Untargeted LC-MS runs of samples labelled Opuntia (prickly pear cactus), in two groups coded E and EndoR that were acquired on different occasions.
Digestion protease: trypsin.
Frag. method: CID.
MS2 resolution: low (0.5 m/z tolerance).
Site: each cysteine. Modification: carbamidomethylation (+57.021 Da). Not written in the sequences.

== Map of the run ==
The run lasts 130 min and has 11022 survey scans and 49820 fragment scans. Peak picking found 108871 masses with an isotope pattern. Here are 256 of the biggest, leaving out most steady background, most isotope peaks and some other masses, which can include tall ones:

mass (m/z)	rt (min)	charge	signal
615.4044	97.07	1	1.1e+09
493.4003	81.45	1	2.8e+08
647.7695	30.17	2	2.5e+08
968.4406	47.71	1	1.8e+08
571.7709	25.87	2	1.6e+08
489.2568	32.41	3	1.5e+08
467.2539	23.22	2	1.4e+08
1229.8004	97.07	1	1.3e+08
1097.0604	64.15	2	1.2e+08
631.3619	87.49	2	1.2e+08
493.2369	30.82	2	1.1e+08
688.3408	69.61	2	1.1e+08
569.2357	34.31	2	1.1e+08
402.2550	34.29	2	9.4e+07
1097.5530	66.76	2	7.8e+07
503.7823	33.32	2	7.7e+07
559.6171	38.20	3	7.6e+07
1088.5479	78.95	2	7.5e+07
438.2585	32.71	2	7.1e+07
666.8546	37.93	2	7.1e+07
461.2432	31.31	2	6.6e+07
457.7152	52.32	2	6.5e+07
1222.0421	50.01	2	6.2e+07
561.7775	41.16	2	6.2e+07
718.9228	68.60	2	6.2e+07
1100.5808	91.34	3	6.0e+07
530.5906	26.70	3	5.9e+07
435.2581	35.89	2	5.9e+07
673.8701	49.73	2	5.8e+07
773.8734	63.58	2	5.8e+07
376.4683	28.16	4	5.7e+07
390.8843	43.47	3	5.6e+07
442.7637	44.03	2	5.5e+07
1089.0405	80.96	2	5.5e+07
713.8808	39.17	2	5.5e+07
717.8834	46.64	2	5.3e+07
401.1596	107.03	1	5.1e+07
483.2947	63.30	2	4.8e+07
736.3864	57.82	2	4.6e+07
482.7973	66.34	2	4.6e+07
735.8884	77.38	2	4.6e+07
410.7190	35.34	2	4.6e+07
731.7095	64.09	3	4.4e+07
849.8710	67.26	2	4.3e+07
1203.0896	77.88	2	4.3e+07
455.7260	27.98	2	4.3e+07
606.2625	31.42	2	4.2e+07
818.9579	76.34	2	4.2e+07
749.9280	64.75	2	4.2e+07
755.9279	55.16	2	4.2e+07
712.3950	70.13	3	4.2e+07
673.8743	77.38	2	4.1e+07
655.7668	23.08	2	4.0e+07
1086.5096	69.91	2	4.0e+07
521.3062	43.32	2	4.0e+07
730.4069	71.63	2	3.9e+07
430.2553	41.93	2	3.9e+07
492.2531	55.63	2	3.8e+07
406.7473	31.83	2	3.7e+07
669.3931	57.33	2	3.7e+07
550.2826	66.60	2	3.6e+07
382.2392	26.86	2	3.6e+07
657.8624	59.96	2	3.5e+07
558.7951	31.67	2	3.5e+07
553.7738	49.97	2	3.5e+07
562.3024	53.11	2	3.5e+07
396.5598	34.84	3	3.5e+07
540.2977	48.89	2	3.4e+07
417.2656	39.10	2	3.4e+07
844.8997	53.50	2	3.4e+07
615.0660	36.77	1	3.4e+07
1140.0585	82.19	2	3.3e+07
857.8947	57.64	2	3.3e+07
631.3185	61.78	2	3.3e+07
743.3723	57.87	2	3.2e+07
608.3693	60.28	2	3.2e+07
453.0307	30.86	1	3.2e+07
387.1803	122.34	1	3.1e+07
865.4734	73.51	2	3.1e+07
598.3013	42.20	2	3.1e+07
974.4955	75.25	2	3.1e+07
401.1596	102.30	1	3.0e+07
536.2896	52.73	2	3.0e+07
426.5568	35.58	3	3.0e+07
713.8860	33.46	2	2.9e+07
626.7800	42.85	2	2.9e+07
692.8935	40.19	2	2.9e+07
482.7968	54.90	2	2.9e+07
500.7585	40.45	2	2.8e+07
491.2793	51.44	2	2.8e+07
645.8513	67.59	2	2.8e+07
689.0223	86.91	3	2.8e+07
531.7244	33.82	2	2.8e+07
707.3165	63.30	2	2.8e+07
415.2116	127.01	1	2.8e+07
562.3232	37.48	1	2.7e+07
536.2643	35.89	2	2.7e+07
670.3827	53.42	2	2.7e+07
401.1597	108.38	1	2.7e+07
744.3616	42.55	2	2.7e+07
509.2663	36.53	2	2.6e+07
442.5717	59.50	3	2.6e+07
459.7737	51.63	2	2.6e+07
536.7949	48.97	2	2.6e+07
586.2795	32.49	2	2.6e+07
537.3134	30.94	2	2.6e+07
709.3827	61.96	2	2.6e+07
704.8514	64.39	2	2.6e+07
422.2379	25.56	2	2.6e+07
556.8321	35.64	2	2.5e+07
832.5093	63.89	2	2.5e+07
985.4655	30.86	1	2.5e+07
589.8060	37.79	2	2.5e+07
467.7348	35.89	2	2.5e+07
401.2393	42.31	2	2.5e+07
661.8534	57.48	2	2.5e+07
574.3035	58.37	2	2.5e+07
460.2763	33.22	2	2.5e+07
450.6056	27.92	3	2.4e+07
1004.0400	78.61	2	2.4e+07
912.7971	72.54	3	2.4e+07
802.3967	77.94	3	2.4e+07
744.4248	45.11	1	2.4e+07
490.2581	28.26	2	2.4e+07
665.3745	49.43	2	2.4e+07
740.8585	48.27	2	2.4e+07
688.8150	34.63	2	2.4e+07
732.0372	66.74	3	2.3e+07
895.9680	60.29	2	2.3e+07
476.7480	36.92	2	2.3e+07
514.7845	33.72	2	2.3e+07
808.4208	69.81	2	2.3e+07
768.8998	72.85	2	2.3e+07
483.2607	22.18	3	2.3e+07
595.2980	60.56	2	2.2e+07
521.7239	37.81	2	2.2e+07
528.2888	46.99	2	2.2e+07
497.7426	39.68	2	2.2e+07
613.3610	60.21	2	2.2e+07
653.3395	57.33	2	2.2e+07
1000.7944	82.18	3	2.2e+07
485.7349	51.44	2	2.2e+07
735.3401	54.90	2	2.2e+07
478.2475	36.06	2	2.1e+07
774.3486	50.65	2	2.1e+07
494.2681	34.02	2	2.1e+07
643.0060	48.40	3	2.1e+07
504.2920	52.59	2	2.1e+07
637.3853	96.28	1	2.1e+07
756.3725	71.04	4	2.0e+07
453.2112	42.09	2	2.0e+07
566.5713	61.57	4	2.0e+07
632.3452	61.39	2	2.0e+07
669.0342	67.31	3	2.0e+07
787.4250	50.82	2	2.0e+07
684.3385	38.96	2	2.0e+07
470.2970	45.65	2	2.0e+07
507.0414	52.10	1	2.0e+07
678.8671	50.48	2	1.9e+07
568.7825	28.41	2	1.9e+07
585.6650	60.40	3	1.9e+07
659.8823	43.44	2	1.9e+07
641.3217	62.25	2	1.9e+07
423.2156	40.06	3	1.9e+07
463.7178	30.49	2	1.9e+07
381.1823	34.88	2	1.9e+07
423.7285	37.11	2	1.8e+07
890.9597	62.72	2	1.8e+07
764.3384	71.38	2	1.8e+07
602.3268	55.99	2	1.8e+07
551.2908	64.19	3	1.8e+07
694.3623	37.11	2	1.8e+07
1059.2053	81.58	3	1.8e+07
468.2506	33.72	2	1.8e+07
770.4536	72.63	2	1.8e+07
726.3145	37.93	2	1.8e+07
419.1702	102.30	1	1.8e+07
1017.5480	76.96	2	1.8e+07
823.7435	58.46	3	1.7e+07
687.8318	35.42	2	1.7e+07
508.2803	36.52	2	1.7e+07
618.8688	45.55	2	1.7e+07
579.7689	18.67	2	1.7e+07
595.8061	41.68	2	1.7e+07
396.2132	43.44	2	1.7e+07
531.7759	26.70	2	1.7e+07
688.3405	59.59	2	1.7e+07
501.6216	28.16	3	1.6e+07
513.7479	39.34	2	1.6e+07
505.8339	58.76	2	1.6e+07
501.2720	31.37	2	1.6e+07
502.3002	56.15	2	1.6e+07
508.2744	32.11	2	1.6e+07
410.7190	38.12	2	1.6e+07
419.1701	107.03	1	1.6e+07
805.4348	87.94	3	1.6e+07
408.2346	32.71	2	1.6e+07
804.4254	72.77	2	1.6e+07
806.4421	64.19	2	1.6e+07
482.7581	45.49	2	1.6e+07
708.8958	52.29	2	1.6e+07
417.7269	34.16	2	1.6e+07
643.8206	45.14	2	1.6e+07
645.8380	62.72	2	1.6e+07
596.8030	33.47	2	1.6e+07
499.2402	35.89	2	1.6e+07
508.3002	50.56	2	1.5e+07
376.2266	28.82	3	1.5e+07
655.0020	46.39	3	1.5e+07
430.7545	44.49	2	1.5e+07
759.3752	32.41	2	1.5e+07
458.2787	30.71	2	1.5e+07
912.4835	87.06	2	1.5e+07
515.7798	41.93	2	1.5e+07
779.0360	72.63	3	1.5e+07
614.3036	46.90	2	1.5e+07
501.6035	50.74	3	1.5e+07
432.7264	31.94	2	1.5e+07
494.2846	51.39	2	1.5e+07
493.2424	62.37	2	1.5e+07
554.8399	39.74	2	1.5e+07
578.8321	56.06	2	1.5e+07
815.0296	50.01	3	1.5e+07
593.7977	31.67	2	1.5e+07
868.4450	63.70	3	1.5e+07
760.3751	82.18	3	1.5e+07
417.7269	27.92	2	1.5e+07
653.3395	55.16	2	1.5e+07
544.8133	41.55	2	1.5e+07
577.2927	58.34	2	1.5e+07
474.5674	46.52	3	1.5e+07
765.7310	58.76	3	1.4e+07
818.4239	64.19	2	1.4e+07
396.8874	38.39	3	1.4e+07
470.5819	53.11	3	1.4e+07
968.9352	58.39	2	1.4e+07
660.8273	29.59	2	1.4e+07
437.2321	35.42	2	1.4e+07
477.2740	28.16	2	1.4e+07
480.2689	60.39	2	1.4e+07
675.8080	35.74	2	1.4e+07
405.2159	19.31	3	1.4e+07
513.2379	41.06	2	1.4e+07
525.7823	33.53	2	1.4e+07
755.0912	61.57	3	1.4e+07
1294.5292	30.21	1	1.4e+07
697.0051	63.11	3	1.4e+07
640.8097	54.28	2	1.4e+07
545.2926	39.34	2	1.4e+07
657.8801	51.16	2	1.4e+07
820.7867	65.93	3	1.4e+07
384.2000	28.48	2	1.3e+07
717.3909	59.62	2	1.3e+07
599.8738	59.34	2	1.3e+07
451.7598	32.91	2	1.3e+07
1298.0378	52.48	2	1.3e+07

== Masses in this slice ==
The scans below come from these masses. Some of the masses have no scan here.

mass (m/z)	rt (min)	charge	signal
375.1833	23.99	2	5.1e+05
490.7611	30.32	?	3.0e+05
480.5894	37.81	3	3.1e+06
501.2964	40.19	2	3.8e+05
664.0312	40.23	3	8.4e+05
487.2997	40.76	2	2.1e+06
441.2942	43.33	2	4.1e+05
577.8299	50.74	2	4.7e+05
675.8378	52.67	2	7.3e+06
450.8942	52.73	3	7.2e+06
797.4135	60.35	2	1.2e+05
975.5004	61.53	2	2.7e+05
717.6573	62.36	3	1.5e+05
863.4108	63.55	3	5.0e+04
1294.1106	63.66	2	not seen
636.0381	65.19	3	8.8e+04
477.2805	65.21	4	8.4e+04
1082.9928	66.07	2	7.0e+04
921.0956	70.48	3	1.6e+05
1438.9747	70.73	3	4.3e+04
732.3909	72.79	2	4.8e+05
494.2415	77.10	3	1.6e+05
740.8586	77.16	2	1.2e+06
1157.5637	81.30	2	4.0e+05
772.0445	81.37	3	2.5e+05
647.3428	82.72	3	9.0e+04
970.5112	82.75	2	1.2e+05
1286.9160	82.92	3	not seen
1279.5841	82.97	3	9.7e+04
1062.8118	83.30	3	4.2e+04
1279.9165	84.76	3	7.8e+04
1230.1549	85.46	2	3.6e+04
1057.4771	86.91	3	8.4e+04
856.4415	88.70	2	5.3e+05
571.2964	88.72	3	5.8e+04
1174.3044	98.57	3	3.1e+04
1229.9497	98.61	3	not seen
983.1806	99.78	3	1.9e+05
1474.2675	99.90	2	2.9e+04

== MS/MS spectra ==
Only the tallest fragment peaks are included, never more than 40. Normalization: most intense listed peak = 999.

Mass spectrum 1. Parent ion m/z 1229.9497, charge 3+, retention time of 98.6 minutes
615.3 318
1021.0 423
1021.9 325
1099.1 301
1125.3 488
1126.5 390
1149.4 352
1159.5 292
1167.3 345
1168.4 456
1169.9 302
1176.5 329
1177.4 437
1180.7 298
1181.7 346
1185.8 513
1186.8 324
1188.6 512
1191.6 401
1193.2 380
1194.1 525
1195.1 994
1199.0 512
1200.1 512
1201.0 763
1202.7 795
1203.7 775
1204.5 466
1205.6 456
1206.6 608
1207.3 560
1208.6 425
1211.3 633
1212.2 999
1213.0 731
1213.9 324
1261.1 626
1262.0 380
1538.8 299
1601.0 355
Rank 1: STADIPWVALIGQSVSIATAQSGNAGSENSLETAWR
Estimated confidence: tentative, 60%
Runners-up: none found
Explained peaks: 1125.3 = y22^2 | 1168.4 = y23^2 | 1261.1 = y25^2 | 1601.0 = y31^2 | 1538.8 = b15 | 1099.1 = b22^2 | 1159.5 = y23-18^2 | 1211.3 = b25-18^2

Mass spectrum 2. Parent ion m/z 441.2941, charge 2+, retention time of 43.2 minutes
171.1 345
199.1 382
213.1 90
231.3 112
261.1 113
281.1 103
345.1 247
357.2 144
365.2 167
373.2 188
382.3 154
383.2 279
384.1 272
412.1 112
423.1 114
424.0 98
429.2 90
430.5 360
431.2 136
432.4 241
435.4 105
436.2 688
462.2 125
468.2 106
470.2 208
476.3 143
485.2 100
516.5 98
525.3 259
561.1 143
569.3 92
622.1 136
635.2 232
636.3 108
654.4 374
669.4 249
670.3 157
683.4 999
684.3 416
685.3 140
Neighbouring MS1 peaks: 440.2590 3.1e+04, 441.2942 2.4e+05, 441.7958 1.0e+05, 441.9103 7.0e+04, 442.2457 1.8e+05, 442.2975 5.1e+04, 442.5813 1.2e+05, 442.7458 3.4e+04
Rank 1: VVNVLPLK
Estimated confidence: confident, 99%
Runners-up: none found
Explained peaks: 357.2 = y3 | 470.2 = y4 | 569.3 = y5 | 683.4 = y6 | 199.1 = b2 | 412.1 = b4 | 525.3 = b5 | 171.1 = a2 | 432.4 = p-18^2 | 684.3 = y6 M+1

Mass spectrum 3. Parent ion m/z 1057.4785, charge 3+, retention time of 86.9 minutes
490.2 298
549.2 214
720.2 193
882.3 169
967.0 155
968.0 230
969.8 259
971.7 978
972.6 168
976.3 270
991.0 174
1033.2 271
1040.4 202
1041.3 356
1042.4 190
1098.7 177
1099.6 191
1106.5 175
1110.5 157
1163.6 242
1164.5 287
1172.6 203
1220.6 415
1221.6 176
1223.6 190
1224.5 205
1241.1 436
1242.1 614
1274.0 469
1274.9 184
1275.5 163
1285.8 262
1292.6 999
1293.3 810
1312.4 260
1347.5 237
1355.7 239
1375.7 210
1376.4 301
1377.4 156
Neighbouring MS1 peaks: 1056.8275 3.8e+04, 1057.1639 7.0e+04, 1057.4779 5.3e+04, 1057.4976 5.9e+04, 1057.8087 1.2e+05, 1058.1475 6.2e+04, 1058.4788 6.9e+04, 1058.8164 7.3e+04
Rank 1: YADAGFTTFDMADHYGPAEDLYGIFINR
Estimated confidence: fairly confident, 90%
Runners-up: none found
Explained peaks: 549.2 = y4 | 1110.5 = y9 | 976.3 = y17^2 | 1041.3 = y18^2 | 1172.6 = y20^2 | 1223.6 = y21^2 | 1274.0 = y22^2 | 1347.5 = y23^2 | 1375.7 = y24^2 | 1220.6 = b11 | 1292.6 = y11-18 | 1163.6 = y20-18^2 | 882.3 = b16^2 or y7 | 1221.6 = b11 M+1

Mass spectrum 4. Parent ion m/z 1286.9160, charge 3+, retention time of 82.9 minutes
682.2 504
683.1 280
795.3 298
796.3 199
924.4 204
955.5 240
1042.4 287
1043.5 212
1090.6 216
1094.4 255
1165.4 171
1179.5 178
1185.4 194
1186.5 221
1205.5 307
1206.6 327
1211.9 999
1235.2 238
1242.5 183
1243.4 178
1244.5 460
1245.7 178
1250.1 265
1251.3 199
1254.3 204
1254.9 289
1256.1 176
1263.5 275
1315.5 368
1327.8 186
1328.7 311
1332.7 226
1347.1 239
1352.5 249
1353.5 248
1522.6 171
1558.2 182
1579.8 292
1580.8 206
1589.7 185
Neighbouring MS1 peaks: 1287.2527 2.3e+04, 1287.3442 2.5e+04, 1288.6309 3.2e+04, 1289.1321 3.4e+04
Rank 1: LIGPNGEENEIDAPDDSYILDSAENAGLELPYSCR, carrying a sodium ion in place of a proton (+21.982 Da) at an undetermined site
Estimated confidence: tentative, 40%
Runners-up: none found
Explained peaks: 682.2 = y5 | 795.3 = y6 | 1094.4 = y9 | 1165.4 = y10 | 1205.5 = y21^2 | 1254.3 = y22^2 | 1347.1 = y24^2 | 1352.5 = b13 | 1263.5 = b12-18 | 924.4 = y7 or b9 | 1589.7 = y28^2 or b30^2 | 683.1 = y5 M+1 | 796.3 = y6 M+1 | 1353.5 = b13 M+1

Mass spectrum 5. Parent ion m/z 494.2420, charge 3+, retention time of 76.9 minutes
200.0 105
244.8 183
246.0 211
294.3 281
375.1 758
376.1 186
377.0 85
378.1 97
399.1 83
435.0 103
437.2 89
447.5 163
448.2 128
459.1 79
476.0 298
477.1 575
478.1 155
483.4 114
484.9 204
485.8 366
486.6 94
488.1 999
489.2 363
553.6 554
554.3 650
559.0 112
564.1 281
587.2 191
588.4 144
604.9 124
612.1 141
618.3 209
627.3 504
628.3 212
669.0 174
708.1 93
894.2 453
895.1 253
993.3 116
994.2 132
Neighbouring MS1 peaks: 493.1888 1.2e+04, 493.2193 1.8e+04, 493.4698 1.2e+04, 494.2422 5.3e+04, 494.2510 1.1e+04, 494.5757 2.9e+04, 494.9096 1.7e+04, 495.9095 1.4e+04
Rank 1: NLFSDMGEVLEAR
Estimated confidence: confident, 99%
Runners-up: none found
Explained peaks: 246.0 = y2 | 488.1 = y4 | 244.8 = y4^2 | 587.2 = y5 | 294.3 = y5^2 | 627.3 = y11^2 | 708.1 = b6 | 894.2 = b8 | 447.5 = b8^2 | 993.3 = b9 | 378.1 = y7-18^2 | 200.0 = a2 | 375.1 = y3 or b3 | 553.6 = y10^2 or b10^2 | 618.3 = b11^2 or y11-18^2 | 489.2 = y4 M+1 | 895.1 = b8 M+1

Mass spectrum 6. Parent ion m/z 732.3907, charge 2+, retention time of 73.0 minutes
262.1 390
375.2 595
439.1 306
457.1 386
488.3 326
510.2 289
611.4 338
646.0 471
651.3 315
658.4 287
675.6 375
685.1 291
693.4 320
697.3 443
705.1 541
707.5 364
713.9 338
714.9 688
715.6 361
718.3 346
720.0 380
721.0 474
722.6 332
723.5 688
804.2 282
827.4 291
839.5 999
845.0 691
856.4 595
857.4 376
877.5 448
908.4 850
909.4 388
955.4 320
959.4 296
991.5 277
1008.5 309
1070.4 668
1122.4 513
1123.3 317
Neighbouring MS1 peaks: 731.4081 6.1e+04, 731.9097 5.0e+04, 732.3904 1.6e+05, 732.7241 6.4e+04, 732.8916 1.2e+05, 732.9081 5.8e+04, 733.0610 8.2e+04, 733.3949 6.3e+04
Rank 1: ELVDVEQYLLSR
Estimated confidence: confident, 99%
Runners-up: none found
Explained peaks: 262.1 = y2 | 375.2 = y3 | 488.3 = y4 | 651.3 = y5 | 908.4 = y7 | 1122.4 = y9 | 611.4 = y10^2 | 457.1 = b4 | 685.1 = b6 | 439.1 = b4-18 | 959.4 = b8-17 | 723.5 = p-18^2 | 909.4 = y7 M+1 | 1123.3 = y9 M+1

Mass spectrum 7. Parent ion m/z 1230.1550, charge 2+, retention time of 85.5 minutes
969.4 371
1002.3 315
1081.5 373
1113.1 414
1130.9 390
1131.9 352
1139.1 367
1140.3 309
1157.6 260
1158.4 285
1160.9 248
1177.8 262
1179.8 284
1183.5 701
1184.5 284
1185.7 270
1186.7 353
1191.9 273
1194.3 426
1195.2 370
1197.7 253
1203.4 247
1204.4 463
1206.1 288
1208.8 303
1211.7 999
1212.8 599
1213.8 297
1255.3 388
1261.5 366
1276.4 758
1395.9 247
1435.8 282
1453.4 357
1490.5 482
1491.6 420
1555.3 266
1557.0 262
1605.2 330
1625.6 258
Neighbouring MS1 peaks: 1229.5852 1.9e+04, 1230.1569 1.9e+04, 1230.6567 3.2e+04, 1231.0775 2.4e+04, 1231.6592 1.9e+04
Rank 1: unidentified

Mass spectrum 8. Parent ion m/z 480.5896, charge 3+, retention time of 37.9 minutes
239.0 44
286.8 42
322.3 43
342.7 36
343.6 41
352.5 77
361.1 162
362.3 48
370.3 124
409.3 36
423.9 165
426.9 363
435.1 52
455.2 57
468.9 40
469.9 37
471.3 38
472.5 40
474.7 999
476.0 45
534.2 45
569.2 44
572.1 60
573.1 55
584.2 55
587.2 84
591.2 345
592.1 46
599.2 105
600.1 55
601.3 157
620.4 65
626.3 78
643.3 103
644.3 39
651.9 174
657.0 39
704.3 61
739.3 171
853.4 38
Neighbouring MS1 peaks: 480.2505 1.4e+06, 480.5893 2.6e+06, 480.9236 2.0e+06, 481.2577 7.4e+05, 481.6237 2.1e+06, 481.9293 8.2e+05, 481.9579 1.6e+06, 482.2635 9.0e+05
Rank 1: HTYGQPLAHFLR
Estimated confidence: confident, 99%
Runners-up: none found
Explained peaks: 572.1 = y4 | 643.3 = y5 | 853.4 = y7 | 426.9 = y7^2 | 601.3 = y10^2 | 651.9 = y11^2 | 239.0 = b2 | 587.2 = b5 | 342.7 = b6^2 | 739.3 = y6-17 | 370.3 = y6-17^2 | 569.2 = b5-18 | 474.7 = p-18^3 | 644.3 = y5 M+1

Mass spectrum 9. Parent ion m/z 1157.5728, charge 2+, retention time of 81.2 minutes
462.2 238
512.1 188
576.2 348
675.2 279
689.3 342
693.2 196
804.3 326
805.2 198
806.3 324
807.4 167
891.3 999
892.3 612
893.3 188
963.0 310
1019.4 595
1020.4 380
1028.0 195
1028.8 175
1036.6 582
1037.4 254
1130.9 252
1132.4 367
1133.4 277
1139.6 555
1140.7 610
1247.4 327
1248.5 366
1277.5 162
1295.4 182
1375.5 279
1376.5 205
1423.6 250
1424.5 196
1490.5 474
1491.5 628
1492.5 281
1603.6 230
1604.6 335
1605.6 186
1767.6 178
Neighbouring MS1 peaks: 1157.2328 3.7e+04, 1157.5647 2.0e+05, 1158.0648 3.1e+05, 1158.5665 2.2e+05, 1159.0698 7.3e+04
Rank 1: ELFGTYLDQDLQSDLNSSLR
Estimated confidence: fairly confident, 90%
Runners-up: none found
Explained peaks: 462.2 = y4 | 576.2 = y5 | 689.3 = y6 | 804.3 = y7 | 891.3 = y8 | 1019.4 = y9 | 1132.4 = y10 | 1247.4 = y11 | 1375.5 = y12 | 1490.5 = y13 | 1603.6 = y14 | 963.0 = y17^2 | 1036.6 = y18^2 | 1295.4 = b11 | 1423.6 = b12 | 693.2 = b6-18 | 806.3 = b7-18 | 1277.5 = b11-18 | 805.2 = y7 M+1 | 807.4 = b7-18 M+1 | 892.3 = y8 M+1 | 1020.4 = y9 M+1 | 1133.4 = y10 M+1 | 1376.5 = y12 M+1 | 1424.5 = b12 M+1

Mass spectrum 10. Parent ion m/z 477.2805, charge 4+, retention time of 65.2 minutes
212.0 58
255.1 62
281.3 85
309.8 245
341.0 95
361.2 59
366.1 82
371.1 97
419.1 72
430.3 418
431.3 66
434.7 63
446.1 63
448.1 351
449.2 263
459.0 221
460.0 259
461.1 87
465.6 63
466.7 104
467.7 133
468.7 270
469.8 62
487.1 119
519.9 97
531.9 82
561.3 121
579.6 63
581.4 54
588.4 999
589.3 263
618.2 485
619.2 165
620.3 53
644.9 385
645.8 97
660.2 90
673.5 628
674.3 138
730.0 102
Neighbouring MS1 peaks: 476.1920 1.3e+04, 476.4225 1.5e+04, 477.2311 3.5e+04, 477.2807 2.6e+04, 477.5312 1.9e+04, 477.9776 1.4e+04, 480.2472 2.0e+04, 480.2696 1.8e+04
Rank 1: LKNHVELVELLGIVDSK
Estimated confidence: confident, 99%
Runners-up: none found
Explained peaks: 448.1 = y4 | 561.3 = y5 | 281.3 = y5^2 | 618.2 = y6 | 309.8 = y6^2 | 366.1 = y7^2 | 361.2 = b6^2 | 467.7 = b8^2 | 531.9 = b9^2 | 588.4 = b10^2 | 644.9 = b11^2 | 430.3 = b11^3 | 673.5 = b12^2 | 730.0 = b13^2 | 487.1 = y9^2 or b13^3 | 619.2 = y6 M+1

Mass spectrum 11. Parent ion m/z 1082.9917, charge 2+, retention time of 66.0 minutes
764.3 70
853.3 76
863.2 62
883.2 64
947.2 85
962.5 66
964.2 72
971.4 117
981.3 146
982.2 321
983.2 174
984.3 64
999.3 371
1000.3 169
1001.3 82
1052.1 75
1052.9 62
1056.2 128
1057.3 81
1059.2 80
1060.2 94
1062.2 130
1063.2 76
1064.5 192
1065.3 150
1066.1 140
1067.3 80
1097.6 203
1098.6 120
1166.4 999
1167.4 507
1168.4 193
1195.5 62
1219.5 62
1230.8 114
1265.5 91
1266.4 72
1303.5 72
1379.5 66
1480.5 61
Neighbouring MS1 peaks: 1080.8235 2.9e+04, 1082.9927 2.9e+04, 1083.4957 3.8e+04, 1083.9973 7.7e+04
Rank 1: GGYFEMTNVPSESVDEIYK
Estimated confidence: fairly confident, 90%
Runners-up: none found
Explained peaks: 853.3 = y7 | 1166.4 = y10 | 1265.5 = y11 | 1379.5 = y12 | 999.3 = b9 | 883.2 = b8-17 | 981.3 = b9-18 | 982.2 = y8 or b9-17 | 1000.3 = b9 M+1 | 1167.4 = y10 M+1 | 1266.4 = y11 M+1

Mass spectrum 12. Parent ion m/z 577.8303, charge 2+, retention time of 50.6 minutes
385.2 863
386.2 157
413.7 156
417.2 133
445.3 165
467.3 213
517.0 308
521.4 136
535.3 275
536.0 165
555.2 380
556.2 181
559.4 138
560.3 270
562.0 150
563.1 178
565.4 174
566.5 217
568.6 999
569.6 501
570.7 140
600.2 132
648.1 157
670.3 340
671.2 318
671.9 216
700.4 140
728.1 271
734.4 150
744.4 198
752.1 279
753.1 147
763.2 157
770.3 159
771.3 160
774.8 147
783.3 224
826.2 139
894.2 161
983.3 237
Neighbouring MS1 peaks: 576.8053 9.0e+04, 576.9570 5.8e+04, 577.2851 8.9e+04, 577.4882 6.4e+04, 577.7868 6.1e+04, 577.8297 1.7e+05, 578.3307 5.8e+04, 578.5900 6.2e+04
Rank 1: LGGGSLDGLPLR
Estimated confidence: fairly confident, 90%
Runners-up: none found
Explained peaks: 385.2 = y3 | 555.2 = y5 | 670.3 = y6 | 783.3 = y7 | 521.4 = y11^2 | 600.2 = b7 | 770.3 = b9 | 467.3 = b6-18 | 568.6 = p-18^2 | 386.2 = y3 M+1 | 556.2 = y5 M+1

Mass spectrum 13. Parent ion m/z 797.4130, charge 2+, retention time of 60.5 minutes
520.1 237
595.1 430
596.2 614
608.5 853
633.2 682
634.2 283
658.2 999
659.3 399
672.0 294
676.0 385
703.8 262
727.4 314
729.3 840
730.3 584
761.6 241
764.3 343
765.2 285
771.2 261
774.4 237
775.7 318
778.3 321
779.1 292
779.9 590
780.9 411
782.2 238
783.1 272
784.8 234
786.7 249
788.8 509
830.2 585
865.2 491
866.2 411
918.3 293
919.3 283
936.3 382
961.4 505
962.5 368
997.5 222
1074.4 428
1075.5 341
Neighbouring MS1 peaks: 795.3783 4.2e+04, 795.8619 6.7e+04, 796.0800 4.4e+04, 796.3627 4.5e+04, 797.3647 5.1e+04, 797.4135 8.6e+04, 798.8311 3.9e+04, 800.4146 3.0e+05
Rank 1: AYDAVIMTAPLSDVK
Estimated confidence: fairly confident, 90%
Runners-up: none found
Explained peaks: 658.2 = y6 | 729.3 = y7 | 830.2 = y8 | 961.4 = y9 | 1074.4 = y10 | 520.1 = b5 | 633.2 = b6 | 764.3 = b7 | 865.2 = b8 | 936.3 = b9 | 918.3 = b9-18 | 634.2 = b6 M+1 | 659.3 = y6 M+1 | 962.5 = y9 M+1 | 1075.5 = y10 M+1

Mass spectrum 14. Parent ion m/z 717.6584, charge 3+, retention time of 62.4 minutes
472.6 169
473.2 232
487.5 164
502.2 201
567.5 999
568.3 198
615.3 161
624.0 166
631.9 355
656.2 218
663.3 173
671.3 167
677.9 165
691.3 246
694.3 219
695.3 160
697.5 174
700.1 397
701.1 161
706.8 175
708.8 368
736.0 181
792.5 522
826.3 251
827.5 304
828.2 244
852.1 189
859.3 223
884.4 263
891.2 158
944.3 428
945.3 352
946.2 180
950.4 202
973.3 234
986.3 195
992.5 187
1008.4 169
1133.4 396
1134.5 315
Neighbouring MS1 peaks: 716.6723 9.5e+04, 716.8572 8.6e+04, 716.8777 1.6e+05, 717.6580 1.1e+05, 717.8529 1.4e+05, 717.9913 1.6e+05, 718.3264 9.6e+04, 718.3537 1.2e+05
Rank 1: HDFVVVEFYAPWCGHCK
Estimated confidence: fairly confident, 90%
Runners-up: none found
Explained peaks: 944.3 = y7 | 663.3 = y10^2 | 950.4 = y15^2 | 697.5 = b6 | 826.3 = b7 | 973.3 = b8 | 487.5 = b8^2

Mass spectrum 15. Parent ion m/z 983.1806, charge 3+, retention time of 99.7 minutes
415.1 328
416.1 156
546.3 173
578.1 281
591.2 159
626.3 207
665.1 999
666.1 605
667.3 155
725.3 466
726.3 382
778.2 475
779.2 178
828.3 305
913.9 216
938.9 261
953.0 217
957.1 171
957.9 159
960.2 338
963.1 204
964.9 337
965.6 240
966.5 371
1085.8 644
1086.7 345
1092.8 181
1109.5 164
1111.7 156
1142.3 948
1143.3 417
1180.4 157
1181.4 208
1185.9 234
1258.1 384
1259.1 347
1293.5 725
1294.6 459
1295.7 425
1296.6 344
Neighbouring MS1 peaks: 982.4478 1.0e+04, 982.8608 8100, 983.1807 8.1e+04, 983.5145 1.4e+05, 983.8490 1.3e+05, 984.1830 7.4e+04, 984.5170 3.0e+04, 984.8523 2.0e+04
Rank 1: VPSWVGVPTSVALPFGAFEEVLSYGPNK
Estimated confidence: fairly confident, 90%
Runners-up: none found
Explained peaks: 415.1 = y4 | 578.1 = y5 | 665.1 = y6 | 778.2 = y7 | 828.3 = y15^2 | 1111.7 = y21^2 | 626.3 = b6 | 725.3 = b7 | 1109.5 = b11 | 1180.4 = b12 | 1293.5 = b13 | 1085.8 = b21^2 | 1142.3 = b22^2 | 1185.9 = b23^2 | 1258.1 = b24-18^2 | 1294.6 = b13 M+1

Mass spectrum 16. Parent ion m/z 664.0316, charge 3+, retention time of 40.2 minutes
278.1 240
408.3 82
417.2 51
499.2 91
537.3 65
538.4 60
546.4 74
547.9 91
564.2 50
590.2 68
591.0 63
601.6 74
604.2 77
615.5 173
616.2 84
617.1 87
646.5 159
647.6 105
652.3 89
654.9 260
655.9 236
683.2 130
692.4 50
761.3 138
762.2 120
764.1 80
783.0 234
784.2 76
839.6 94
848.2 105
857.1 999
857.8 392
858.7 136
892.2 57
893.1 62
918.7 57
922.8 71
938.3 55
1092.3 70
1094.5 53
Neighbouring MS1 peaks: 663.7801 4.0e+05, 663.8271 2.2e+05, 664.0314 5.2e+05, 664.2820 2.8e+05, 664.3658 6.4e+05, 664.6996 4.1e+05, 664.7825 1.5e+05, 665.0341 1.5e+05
Rank 1: GPGTLSIGKPAIHPATVDMK
Estimated confidence: fairly confident, 90%
Runners-up: none found
Explained peaks: 278.1 = y2 | 761.3 = y7 | 590.2 = y11^2 | 783.0 = y15^2 | 839.6 = y16^2 | 918.7 = y18^2 | 683.2 = b8 | 857.1 = b18^2 | 922.8 = b19^2 | 408.3 = b5-18 | 848.2 = b18-18^2 | 615.5 = b13^2 or b19^3

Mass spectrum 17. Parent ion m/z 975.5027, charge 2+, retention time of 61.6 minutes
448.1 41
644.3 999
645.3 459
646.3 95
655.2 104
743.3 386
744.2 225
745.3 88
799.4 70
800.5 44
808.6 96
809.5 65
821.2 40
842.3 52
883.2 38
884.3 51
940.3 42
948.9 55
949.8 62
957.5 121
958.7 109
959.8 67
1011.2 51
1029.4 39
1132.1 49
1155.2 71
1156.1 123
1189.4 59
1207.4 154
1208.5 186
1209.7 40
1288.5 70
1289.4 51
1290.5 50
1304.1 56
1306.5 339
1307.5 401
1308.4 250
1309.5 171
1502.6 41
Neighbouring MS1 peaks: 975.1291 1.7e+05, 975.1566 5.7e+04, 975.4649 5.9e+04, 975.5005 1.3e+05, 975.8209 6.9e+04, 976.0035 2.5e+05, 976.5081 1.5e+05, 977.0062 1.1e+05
Rank 1: IWVYSGDTDAVVPVTATR
Estimated confidence: fairly confident, 90%
Runners-up: none found
Explained peaks: 448.1 = y4 | 644.3 = y6 | 743.3 = y7 | 842.3 = y8 | 821.2 = b7 | 1207.4 = b11 | 1306.5 = b12 | 1502.6 = b14 | 1189.4 = b11-18 | 1288.5 = b12-18 | 645.3 = y6 M+1 | 744.2 = y7 M+1 | 1289.4 = b12-18 M+1

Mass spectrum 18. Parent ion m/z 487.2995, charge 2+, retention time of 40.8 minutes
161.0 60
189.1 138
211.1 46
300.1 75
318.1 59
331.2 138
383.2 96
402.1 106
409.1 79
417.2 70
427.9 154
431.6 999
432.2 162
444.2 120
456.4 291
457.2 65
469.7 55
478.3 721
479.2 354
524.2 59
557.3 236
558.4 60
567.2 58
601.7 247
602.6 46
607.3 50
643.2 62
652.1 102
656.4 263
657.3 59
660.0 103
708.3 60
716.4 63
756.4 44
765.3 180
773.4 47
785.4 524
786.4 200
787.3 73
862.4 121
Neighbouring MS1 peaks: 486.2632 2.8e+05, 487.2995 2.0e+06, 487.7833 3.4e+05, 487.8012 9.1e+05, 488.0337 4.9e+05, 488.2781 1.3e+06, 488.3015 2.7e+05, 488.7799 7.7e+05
Rank 1: TSEVLILAK
Estimated confidence: leaning, 75%
Runners-up: TSEVLLLAK (doubtful, 20%)
Leucine and isoleucine cannot be told apart here.
Explained peaks for the leading candidate: 331.2 = y3 | 444.2 = y4 | 557.3 = y5 | 656.4 = y6 | 785.4 = y7 | 189.1 = b2 | 318.1 = b3 | 417.2 = b4 | 643.2 = b6 | 756.4 = b7 | 427.9 = y8-18^2 | 300.1 = b3-18 | 161.0 = a2 | 478.3 = p-18^2 | 558.4 = y5 M+1 | 657.3 = y6 M+1 | 786.4 = y7 M+1

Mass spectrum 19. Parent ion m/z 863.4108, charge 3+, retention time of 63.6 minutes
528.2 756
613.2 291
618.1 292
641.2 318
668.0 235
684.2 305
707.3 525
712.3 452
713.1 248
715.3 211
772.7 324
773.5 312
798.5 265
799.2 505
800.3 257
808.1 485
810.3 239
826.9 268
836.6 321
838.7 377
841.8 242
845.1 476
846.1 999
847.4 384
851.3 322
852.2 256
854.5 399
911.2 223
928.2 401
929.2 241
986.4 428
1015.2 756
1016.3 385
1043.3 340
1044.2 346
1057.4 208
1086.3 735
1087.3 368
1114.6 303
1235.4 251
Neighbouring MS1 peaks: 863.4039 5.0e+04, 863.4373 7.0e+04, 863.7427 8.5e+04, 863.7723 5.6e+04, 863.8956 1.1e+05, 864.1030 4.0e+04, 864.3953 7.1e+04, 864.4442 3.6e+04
Rank 1: FITPSAPNYDEPLVNYNQDAYR isolated at M+1
Estimated confidence: tentative, 60%
Runners-up: none found
Explained peaks: 1043.3 = y8 | 799.2 = y13^2 | 986.4 = y16^2 | 1235.4 = b11 | 618.1 = b11^2 | 772.7 = b14^2 | 668.0 = y11-18^2 | 810.3 = b8-18 | 911.2 = b16^2 or y7-18

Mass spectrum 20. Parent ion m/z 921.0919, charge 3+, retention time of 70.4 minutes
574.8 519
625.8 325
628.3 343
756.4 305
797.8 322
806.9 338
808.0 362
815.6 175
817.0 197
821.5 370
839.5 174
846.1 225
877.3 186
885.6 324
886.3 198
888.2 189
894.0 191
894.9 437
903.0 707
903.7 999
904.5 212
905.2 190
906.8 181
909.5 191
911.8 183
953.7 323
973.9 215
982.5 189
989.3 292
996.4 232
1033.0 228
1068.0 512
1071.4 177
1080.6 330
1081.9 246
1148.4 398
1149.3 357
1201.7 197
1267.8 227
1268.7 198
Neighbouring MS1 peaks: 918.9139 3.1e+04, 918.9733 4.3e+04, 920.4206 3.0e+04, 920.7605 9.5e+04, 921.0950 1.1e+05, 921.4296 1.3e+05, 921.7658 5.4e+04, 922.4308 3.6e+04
Rank 1: NIMENPAWYTQYTPYQ[Deamidated]AEISQGR
Estimated confidence: doubtful, 15%
Runners-up: N[Deamidated]IMENPAWYTQYTPYQAEISQGR (doubtful, 10%); NIMENPAWYTQYTPYQAEISQ[Deamidated]GR (doubtful, 10%); NIMEN[Deamidated]PAWYTQYTPYQAEISQGR (doubtful, 10%)
The fragments leave the site open.
Explained peaks for the leading candidate: 625.8 = y11^2 | 903.7 = y15^2 | 996.4 = y16^2 | 1080.6 = y18^2 | 1267.8 = y21^2 | 756.4 = b12^2 | 806.9 = b13^2 | 1201.7 = b20^2 | 797.8 = b13-18^2

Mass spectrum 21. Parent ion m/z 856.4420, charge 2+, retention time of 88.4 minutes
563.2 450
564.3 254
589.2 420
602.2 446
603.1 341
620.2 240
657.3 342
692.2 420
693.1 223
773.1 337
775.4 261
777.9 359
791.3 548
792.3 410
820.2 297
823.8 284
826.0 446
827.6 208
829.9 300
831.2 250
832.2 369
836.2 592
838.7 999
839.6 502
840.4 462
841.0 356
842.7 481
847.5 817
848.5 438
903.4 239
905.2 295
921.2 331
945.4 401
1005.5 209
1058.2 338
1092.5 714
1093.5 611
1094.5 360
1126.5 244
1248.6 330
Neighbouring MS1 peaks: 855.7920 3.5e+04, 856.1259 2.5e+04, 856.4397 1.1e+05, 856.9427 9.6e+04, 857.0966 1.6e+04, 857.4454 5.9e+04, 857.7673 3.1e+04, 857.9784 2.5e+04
Rank 1: SATGFGVSTLVEWVMK
Estimated confidence: fairly confident, 90%
Runners-up: none found
Explained peaks: 563.2 = y4 | 692.2 = y5 | 791.3 = y6 | 1005.5 = y8 | 1092.5 = y9 | 1248.6 = y11 | 620.2 = b7 | 921.2 = b10 | 602.2 = b7-18 | 903.4 = b10-18 | 847.5 = p-18^2 | 693.1 = y5 M+1 | 1093.5 = y9 M+1

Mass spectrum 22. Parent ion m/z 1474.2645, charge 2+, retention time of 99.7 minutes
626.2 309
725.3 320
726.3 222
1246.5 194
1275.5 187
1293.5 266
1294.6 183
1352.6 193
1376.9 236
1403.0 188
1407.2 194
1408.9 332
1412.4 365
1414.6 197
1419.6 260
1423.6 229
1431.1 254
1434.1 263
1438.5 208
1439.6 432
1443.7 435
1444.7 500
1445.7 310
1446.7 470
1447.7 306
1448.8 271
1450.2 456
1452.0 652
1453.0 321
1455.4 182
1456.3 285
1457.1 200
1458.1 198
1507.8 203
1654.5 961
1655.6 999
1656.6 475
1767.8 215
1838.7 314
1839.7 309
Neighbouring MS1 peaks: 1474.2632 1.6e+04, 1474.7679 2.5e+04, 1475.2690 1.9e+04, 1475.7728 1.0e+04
Same neutral mass as scan 15, at another charge and at about the same time. Shared peaks include scan 15's b6, b7 and b13.
Rank 1: VPSWVGVPTSVALPFGAFEEVLSYGPNK
Estimated confidence: tentative, 60%
Runners-up: none found
Explained peaks: 1654.5 = y15 | 1767.8 = y16 | 1838.7 = y17 | 626.2 = b6 | 725.3 = b7 | 1293.5 = b13 | 1275.5 = b13-18 | 1294.6 = b13 M+1 | 1655.6 = y15 M+1 | 1839.7 = y17 M+1

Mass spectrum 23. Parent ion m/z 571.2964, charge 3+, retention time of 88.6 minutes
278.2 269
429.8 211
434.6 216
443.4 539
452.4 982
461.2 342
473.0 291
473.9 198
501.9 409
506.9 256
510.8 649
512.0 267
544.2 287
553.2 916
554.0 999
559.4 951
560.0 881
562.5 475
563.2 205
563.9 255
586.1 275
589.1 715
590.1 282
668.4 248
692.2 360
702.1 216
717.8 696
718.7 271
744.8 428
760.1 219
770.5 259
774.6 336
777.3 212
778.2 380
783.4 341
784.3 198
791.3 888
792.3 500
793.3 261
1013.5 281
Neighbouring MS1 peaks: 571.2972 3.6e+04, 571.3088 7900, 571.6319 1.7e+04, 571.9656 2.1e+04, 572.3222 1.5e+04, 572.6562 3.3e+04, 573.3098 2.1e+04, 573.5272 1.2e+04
Same neutral mass as scan 21, in a different charge state and at about the same time. Recurring here: scan 21's y4, y5 and y6.
Rank 1: SATGFGVSTLVEWVMK
Estimated confidence: fairly confident, 90%
Runners-up: none found
Explained peaks: 278.2 = y2 | 563.2 = y4 | 692.2 = y5 | 791.3 = y6 | 777.3 = y14^2 | 461.2 = b10^2 | 510.8 = b11^2 | 668.4 = b13^2 | 717.8 = b14^2 | 783.4 = b15^2 | 452.4 = b10-18^2 | 501.9 = b11-18^2 | 774.6 = b15-18^2 | 792.3 = y6 M+1

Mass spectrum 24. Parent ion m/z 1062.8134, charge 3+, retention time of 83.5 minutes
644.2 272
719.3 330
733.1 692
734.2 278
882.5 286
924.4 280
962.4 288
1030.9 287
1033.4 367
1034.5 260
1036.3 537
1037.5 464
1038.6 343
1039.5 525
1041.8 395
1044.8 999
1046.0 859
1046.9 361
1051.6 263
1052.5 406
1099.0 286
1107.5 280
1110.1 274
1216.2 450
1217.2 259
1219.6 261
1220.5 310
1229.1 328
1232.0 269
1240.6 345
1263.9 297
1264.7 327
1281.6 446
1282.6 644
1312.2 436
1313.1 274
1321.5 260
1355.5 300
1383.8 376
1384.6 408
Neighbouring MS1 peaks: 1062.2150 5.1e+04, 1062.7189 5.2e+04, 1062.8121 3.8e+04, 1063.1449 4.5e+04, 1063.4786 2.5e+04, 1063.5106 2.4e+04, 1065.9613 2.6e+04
Against scan 3, this peptide measures about 16.00 Da heavier. Moved by the same mass, divided by the ion's charge: scan 3's y22^2 to 1281.6, y23^2 to 1355.5, y24^2 to 1383.8.
Rank 1: YADAGFTTFDM[Oxidation]ADHYGPAEDLYGIFINR
Estimated confidence: fairly confident, 90%
Runners-up: none found
Explained peaks: 719.3 = y6 | 882.5 = y7 | 733.1 = y13^2 | 1107.5 = y19^2 | 1281.6 = y22^2 | 1355.5 = y23^2 | 1383.8 = y24^2

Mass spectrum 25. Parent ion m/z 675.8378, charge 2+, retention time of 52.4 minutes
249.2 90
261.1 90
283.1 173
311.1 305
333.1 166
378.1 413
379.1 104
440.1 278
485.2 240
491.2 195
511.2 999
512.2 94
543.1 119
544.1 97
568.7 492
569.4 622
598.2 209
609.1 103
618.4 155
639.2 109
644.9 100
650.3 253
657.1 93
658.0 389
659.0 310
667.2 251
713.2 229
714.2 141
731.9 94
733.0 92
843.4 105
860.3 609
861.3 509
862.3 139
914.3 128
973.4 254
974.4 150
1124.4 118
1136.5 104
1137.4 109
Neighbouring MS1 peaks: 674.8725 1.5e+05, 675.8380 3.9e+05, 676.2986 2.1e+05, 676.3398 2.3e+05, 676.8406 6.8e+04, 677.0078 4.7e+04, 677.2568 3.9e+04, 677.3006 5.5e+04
Rank 1: DVYIFDLSHNK
Estimated confidence: confident, 99%
Runners-up: none found
Explained peaks: 261.1 = y2 | 485.2 = y4 | 598.2 = y5 | 713.2 = y6 | 860.3 = y7 | 973.4 = y8 | 1136.5 = y9 | 568.7 = y9^2 | 618.4 = y10^2 | 378.1 = b3 | 491.2 = b4 | 379.1 = b3 M+1 | 974.4 = y8 M+1

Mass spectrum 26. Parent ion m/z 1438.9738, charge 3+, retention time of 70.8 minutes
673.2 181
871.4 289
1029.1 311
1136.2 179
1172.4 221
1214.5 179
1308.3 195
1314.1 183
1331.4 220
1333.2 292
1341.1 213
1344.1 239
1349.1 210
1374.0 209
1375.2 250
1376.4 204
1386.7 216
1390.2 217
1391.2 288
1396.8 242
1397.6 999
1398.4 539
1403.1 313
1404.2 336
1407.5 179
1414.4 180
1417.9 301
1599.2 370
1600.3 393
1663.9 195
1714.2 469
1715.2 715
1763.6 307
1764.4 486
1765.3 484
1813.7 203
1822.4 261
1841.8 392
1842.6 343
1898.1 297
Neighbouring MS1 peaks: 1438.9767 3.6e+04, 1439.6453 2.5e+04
Rank 1: YLVQQGVVTEECDPYFDTIGCSHPGCEPGFPTPQCLR isolated at M+1
Estimated confidence: fairly confident, 90%
Runners-up: none found
Explained peaks: 673.2 = y5 | 871.4 = y7 | 1172.4 = y10 | 1029.1 = y18^2 | 1136.2 = y20^2 | 1599.2 = y27^2 | 1663.9 = y28^2 | 1714.2 = y29^2 | 1763.6 = y30^2 | 1813.7 = y31^2 | 1841.8 = y32^2

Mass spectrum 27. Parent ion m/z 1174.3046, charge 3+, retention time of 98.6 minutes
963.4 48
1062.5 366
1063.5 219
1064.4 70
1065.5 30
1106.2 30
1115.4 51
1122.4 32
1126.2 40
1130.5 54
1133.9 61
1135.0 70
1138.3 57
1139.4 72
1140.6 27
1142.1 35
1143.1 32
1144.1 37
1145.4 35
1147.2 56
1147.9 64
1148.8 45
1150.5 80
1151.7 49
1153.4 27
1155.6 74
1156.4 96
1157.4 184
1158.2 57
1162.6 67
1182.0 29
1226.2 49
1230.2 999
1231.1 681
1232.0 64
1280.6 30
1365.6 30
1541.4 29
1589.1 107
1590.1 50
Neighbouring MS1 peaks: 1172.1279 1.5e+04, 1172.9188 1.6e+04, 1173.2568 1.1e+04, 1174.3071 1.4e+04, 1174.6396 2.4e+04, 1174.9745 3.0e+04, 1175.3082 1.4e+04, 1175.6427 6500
Rank 1: VGLVAPIDVVVPPGNTGLDPSQTSFFQVLN[Deamidated]IPTK
Estimated confidence: doubtful, 20%
Runners-up: VGLVAPIDVVVPPGNTGLDPSQTSFFQ[Deamidated]VLNIPTK (doubtful, 10%)
The fragments leave the site open.
Explained peaks for the leading candidate: 1230.2 = y23^2 | 1541.4 = y29^2 | 1062.5 = b11 | 1157.4 = b24^2 | 1589.1 = b31^2 | 1063.5 = b11 M+1

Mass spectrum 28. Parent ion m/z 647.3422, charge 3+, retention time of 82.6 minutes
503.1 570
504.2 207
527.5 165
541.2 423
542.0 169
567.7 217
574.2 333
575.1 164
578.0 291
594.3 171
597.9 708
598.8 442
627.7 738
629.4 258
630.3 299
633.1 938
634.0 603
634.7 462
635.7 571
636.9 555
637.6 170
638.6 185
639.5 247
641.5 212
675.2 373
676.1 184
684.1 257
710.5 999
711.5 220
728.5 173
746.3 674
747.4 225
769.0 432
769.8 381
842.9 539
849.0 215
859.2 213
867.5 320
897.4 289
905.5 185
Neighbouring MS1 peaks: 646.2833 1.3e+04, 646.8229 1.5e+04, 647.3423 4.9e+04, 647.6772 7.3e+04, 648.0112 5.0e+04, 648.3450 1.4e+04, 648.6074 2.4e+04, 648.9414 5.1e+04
Rank 1: [Acetyl]-TTHVPLQDFLATAVDAAK
Estimated confidence: confident, 99%
Runners-up: none found
Explained peaks: 503.1 = y5 | 574.2 = y6 | 675.2 = y7 | 746.3 = y8 | 859.2 = y9 | 541.2 = b9^2 | 597.9 = b10^2 | 633.1 = b11^2 | 684.1 = b12^2 | 769.0 = b14^2 | 897.4 = b17^2 | 641.5 = p-18^3 | 504.2 = y5 M+1 | 575.1 = y6 M+1 | 676.1 = y7 M+1 | 747.4 = y8 M+1

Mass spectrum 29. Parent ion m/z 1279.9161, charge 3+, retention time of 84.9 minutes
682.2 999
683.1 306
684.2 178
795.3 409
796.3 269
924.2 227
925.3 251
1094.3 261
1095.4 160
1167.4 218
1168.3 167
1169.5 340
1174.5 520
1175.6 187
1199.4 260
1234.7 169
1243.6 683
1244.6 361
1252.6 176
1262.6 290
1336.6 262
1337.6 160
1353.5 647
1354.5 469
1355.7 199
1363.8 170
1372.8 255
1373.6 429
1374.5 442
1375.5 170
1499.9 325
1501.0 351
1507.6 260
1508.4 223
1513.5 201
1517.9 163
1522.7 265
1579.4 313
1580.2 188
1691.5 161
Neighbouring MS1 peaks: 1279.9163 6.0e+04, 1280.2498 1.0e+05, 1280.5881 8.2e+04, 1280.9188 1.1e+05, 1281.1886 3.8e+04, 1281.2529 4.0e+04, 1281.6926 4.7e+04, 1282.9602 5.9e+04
Rank 1: LIGPNGEENEIDAPDDSYILDSAEN[Deamidated]AGLELPYSCR
Estimated confidence: doubtful, 25%
Runners-up: LIGPN[Deamidated]GEENEIDAPDDSYILDSAENAGLELPYSCR (doubtful, 20%); LIGPNGEEN[Deamidated]EIDAPDDSYILDSAENAGLELPYSCR (doubtful, 10%)
The fragments leave the site open.
Explained peaks for the leading candidate: 682.2 = y5 | 795.3 = y6 | 1094.3 = y9 | 1243.6 = y22^2 | 1336.6 = y24^2 | 1579.4 = y28^2 | 1372.8 = b26^2 | 924.2 = y7 or b9 | 683.1 = y5 M+1 | 796.3 = y6 M+1 | 1095.4 = y9 M+1

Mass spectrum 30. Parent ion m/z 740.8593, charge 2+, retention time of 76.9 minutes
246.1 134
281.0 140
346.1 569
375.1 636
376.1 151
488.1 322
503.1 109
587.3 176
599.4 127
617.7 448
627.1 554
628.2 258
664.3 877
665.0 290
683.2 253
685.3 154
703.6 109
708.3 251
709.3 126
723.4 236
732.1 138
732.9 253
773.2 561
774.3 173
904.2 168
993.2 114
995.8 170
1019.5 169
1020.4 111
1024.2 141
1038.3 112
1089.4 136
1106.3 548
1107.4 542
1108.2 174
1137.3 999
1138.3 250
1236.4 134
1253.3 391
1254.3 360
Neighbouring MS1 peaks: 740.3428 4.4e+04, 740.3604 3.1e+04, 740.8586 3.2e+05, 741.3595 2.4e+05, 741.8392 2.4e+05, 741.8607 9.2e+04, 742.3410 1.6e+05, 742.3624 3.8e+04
The same neutral mass as scan 5, in a different charge state and at about the same time. Recurring here: scan 5's b6, b9, y2, y4, y5 and y11^2.
Rank 1: NLFSDMGEVLEAR
Estimated confidence: confident, 99%
Runners-up: none found
Explained peaks: 246.1 = y2 | 488.1 = y4 | 587.3 = y5 | 773.2 = y7 | 904.2 = y8 | 1019.5 = y9 | 1106.3 = y10 | 1253.3 = y11 | 627.1 = y11^2 | 708.3 = b6 | 993.2 = b9 | 1236.4 = y11-17 | 375.1 = y3 or b3 | 1089.4 = b10-17 or y10-17 | 709.3 = b6 M+1 | 774.3 = y7 M+1 | 1020.4 = y9 M+1 | 1254.3 = y11 M+1

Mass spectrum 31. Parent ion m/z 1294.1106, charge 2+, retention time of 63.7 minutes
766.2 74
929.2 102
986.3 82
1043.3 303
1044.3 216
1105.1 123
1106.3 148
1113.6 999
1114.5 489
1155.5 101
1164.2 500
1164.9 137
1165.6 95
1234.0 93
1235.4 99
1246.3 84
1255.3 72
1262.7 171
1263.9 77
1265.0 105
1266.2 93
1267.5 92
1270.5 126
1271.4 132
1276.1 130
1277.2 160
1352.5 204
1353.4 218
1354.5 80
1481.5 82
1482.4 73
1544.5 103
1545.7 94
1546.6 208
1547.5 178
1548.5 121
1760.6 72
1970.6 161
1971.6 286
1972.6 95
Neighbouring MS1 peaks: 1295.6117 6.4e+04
Rank 1: FITPSAPNYDEPLVNYNQDAYR
Estimated confidence: fairly confident, 90%
Runners-up: none found
Explained peaks: 766.2 = y6 | 929.2 = y7 | 1043.3 = y8 | 1255.3 = y10 | 1352.5 = y11 | 1481.5 = y12 | 1970.6 = y16 | 986.3 = y16^2 | 1113.6 = y19^2 | 1164.2 = y20^2 | 1106.3 = b10 | 1235.4 = b11 | 1544.5 = b14 | 1044.3 = y8 M+1 | 1482.4 = y12 M+1 | 1545.7 = b14 M+1

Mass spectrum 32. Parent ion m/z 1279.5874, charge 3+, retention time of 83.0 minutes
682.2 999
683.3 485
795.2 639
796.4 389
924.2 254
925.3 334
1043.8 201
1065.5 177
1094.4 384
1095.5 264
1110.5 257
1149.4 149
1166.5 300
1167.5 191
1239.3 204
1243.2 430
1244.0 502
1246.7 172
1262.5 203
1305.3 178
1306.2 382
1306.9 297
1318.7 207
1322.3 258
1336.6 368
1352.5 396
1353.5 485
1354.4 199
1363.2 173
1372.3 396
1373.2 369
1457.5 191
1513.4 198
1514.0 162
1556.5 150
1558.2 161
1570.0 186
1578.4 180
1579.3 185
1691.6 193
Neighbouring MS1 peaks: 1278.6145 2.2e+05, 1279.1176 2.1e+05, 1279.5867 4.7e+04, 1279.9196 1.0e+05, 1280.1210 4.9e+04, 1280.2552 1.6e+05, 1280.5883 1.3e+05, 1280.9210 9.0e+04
Rank 1: LIGPNGEENEIDAPDDSYILDSAENAGLELPYSCR
Estimated confidence: tentative, 60%
Runners-up: none found
Explained peaks: 682.2 = y5 | 795.2 = y6 | 1094.4 = y9 | 1243.2 = y22^2 | 1514.0 = y27^2 | 1166.5 = b11 | 1352.5 = b13 | 1336.6 = b25^2 | 1372.3 = b26^2 | 1262.5 = y11-17 | 1149.4 = b11-17 | 1363.2 = b26-18^2 | 924.2 = y7 or b9 | 1457.5 = y26^2 or b28^2 | 1578.4 = b30^2 or y28^2 | 683.3 = y5 M+1 | 796.4 = y6 M+1 | 1095.5 = y9 M+1 | 1167.5 = b11 M+1

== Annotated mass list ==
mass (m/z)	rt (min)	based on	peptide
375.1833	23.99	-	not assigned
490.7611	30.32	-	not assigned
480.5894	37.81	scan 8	HTYGQPLAHFLR
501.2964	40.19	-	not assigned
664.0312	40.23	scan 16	GPGTLSIGKPAIHPATVDMK
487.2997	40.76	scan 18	TSEVLILAK (I or L uncertain)
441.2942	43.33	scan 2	VVNVLPLK
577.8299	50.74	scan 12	LGGGSLDGLPLR
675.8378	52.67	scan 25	DVYIFDLSHNK
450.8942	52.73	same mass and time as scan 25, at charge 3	DVYIFDLSHNK
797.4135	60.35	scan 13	AYDAVIMTAPLSDVK
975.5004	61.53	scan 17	IWVYSGDTDAVVPVTATR
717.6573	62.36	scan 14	HDFVVVEFYAPWCGHCK
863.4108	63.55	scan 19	FITPSAPNYDEPLVNYNQDAYR isolated at M+1 (uncertain)
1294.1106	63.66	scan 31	FITPSAPNYDEPLVNYNQDAYR
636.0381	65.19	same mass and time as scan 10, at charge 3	LKNHVELVELLGIVDSK
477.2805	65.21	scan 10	LKNHVELVELLGIVDSK
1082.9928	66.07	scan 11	GGYFEMTNVPSESVDEIYK
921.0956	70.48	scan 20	NIMENPAWYTQYTPYQ[Deamidated]AEISQGR (only a guess)
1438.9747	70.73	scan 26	YLVQQGVVTEECDPYFDTIGCSHPGCEPGFPTPQCLR isolated at M+1
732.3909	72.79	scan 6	ELVDVEQYLLSR
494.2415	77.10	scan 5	NLFSDMGEVLEAR
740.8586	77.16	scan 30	NLFSDMGEVLEAR
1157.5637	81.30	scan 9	ELFGTYLDQDLQSDLNSSLR
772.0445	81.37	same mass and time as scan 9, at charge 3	ELFGTYLDQDLQSDLNSSLR
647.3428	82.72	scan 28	[Acetyl]-TTHVPLQDFLATAVDAAK
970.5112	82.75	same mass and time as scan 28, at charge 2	[Acetyl]-TTHVPLQDFLATAVDAAK
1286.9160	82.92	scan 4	LIGPNGEENEIDAPDDSYILDSAENAGLELPYSCR + a sodium ion in place of a proton (+21.982 Da) (site open) (only a guess)
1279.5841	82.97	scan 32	LIGPNGEENEIDAPDDSYILDSAENAGLELPYSCR (uncertain)
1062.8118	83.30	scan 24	YADAGFTTFDM[Oxidation]ADHYGPAEDLYGIFINR
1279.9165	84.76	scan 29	LIGPNGEENEIDAPDDSYILDSAEN[Deamidated]AGLELPYSCR (only a guess)
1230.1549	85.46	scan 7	not assigned
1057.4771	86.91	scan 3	YADAGFTTFDMADHYGPAEDLYGIFINR
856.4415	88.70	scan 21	SATGFGVSTLVEWVMK
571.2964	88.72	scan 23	SATGFGVSTLVEWVMK
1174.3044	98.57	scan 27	VGLVAPIDVVVPPGNTGLDPSQTSFFQVLN[Deamidated]IPTK (only a guess)
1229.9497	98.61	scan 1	STADIPWVALIGQSVSIATAQSGNAGSENSLETAWR (uncertain)
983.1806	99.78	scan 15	VPSWVGVPTSVALPFGAFEEVLSYGPNK
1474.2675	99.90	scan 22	VPSWVGVPTSVALPFGAFEEVLSYGPNK (uncertain)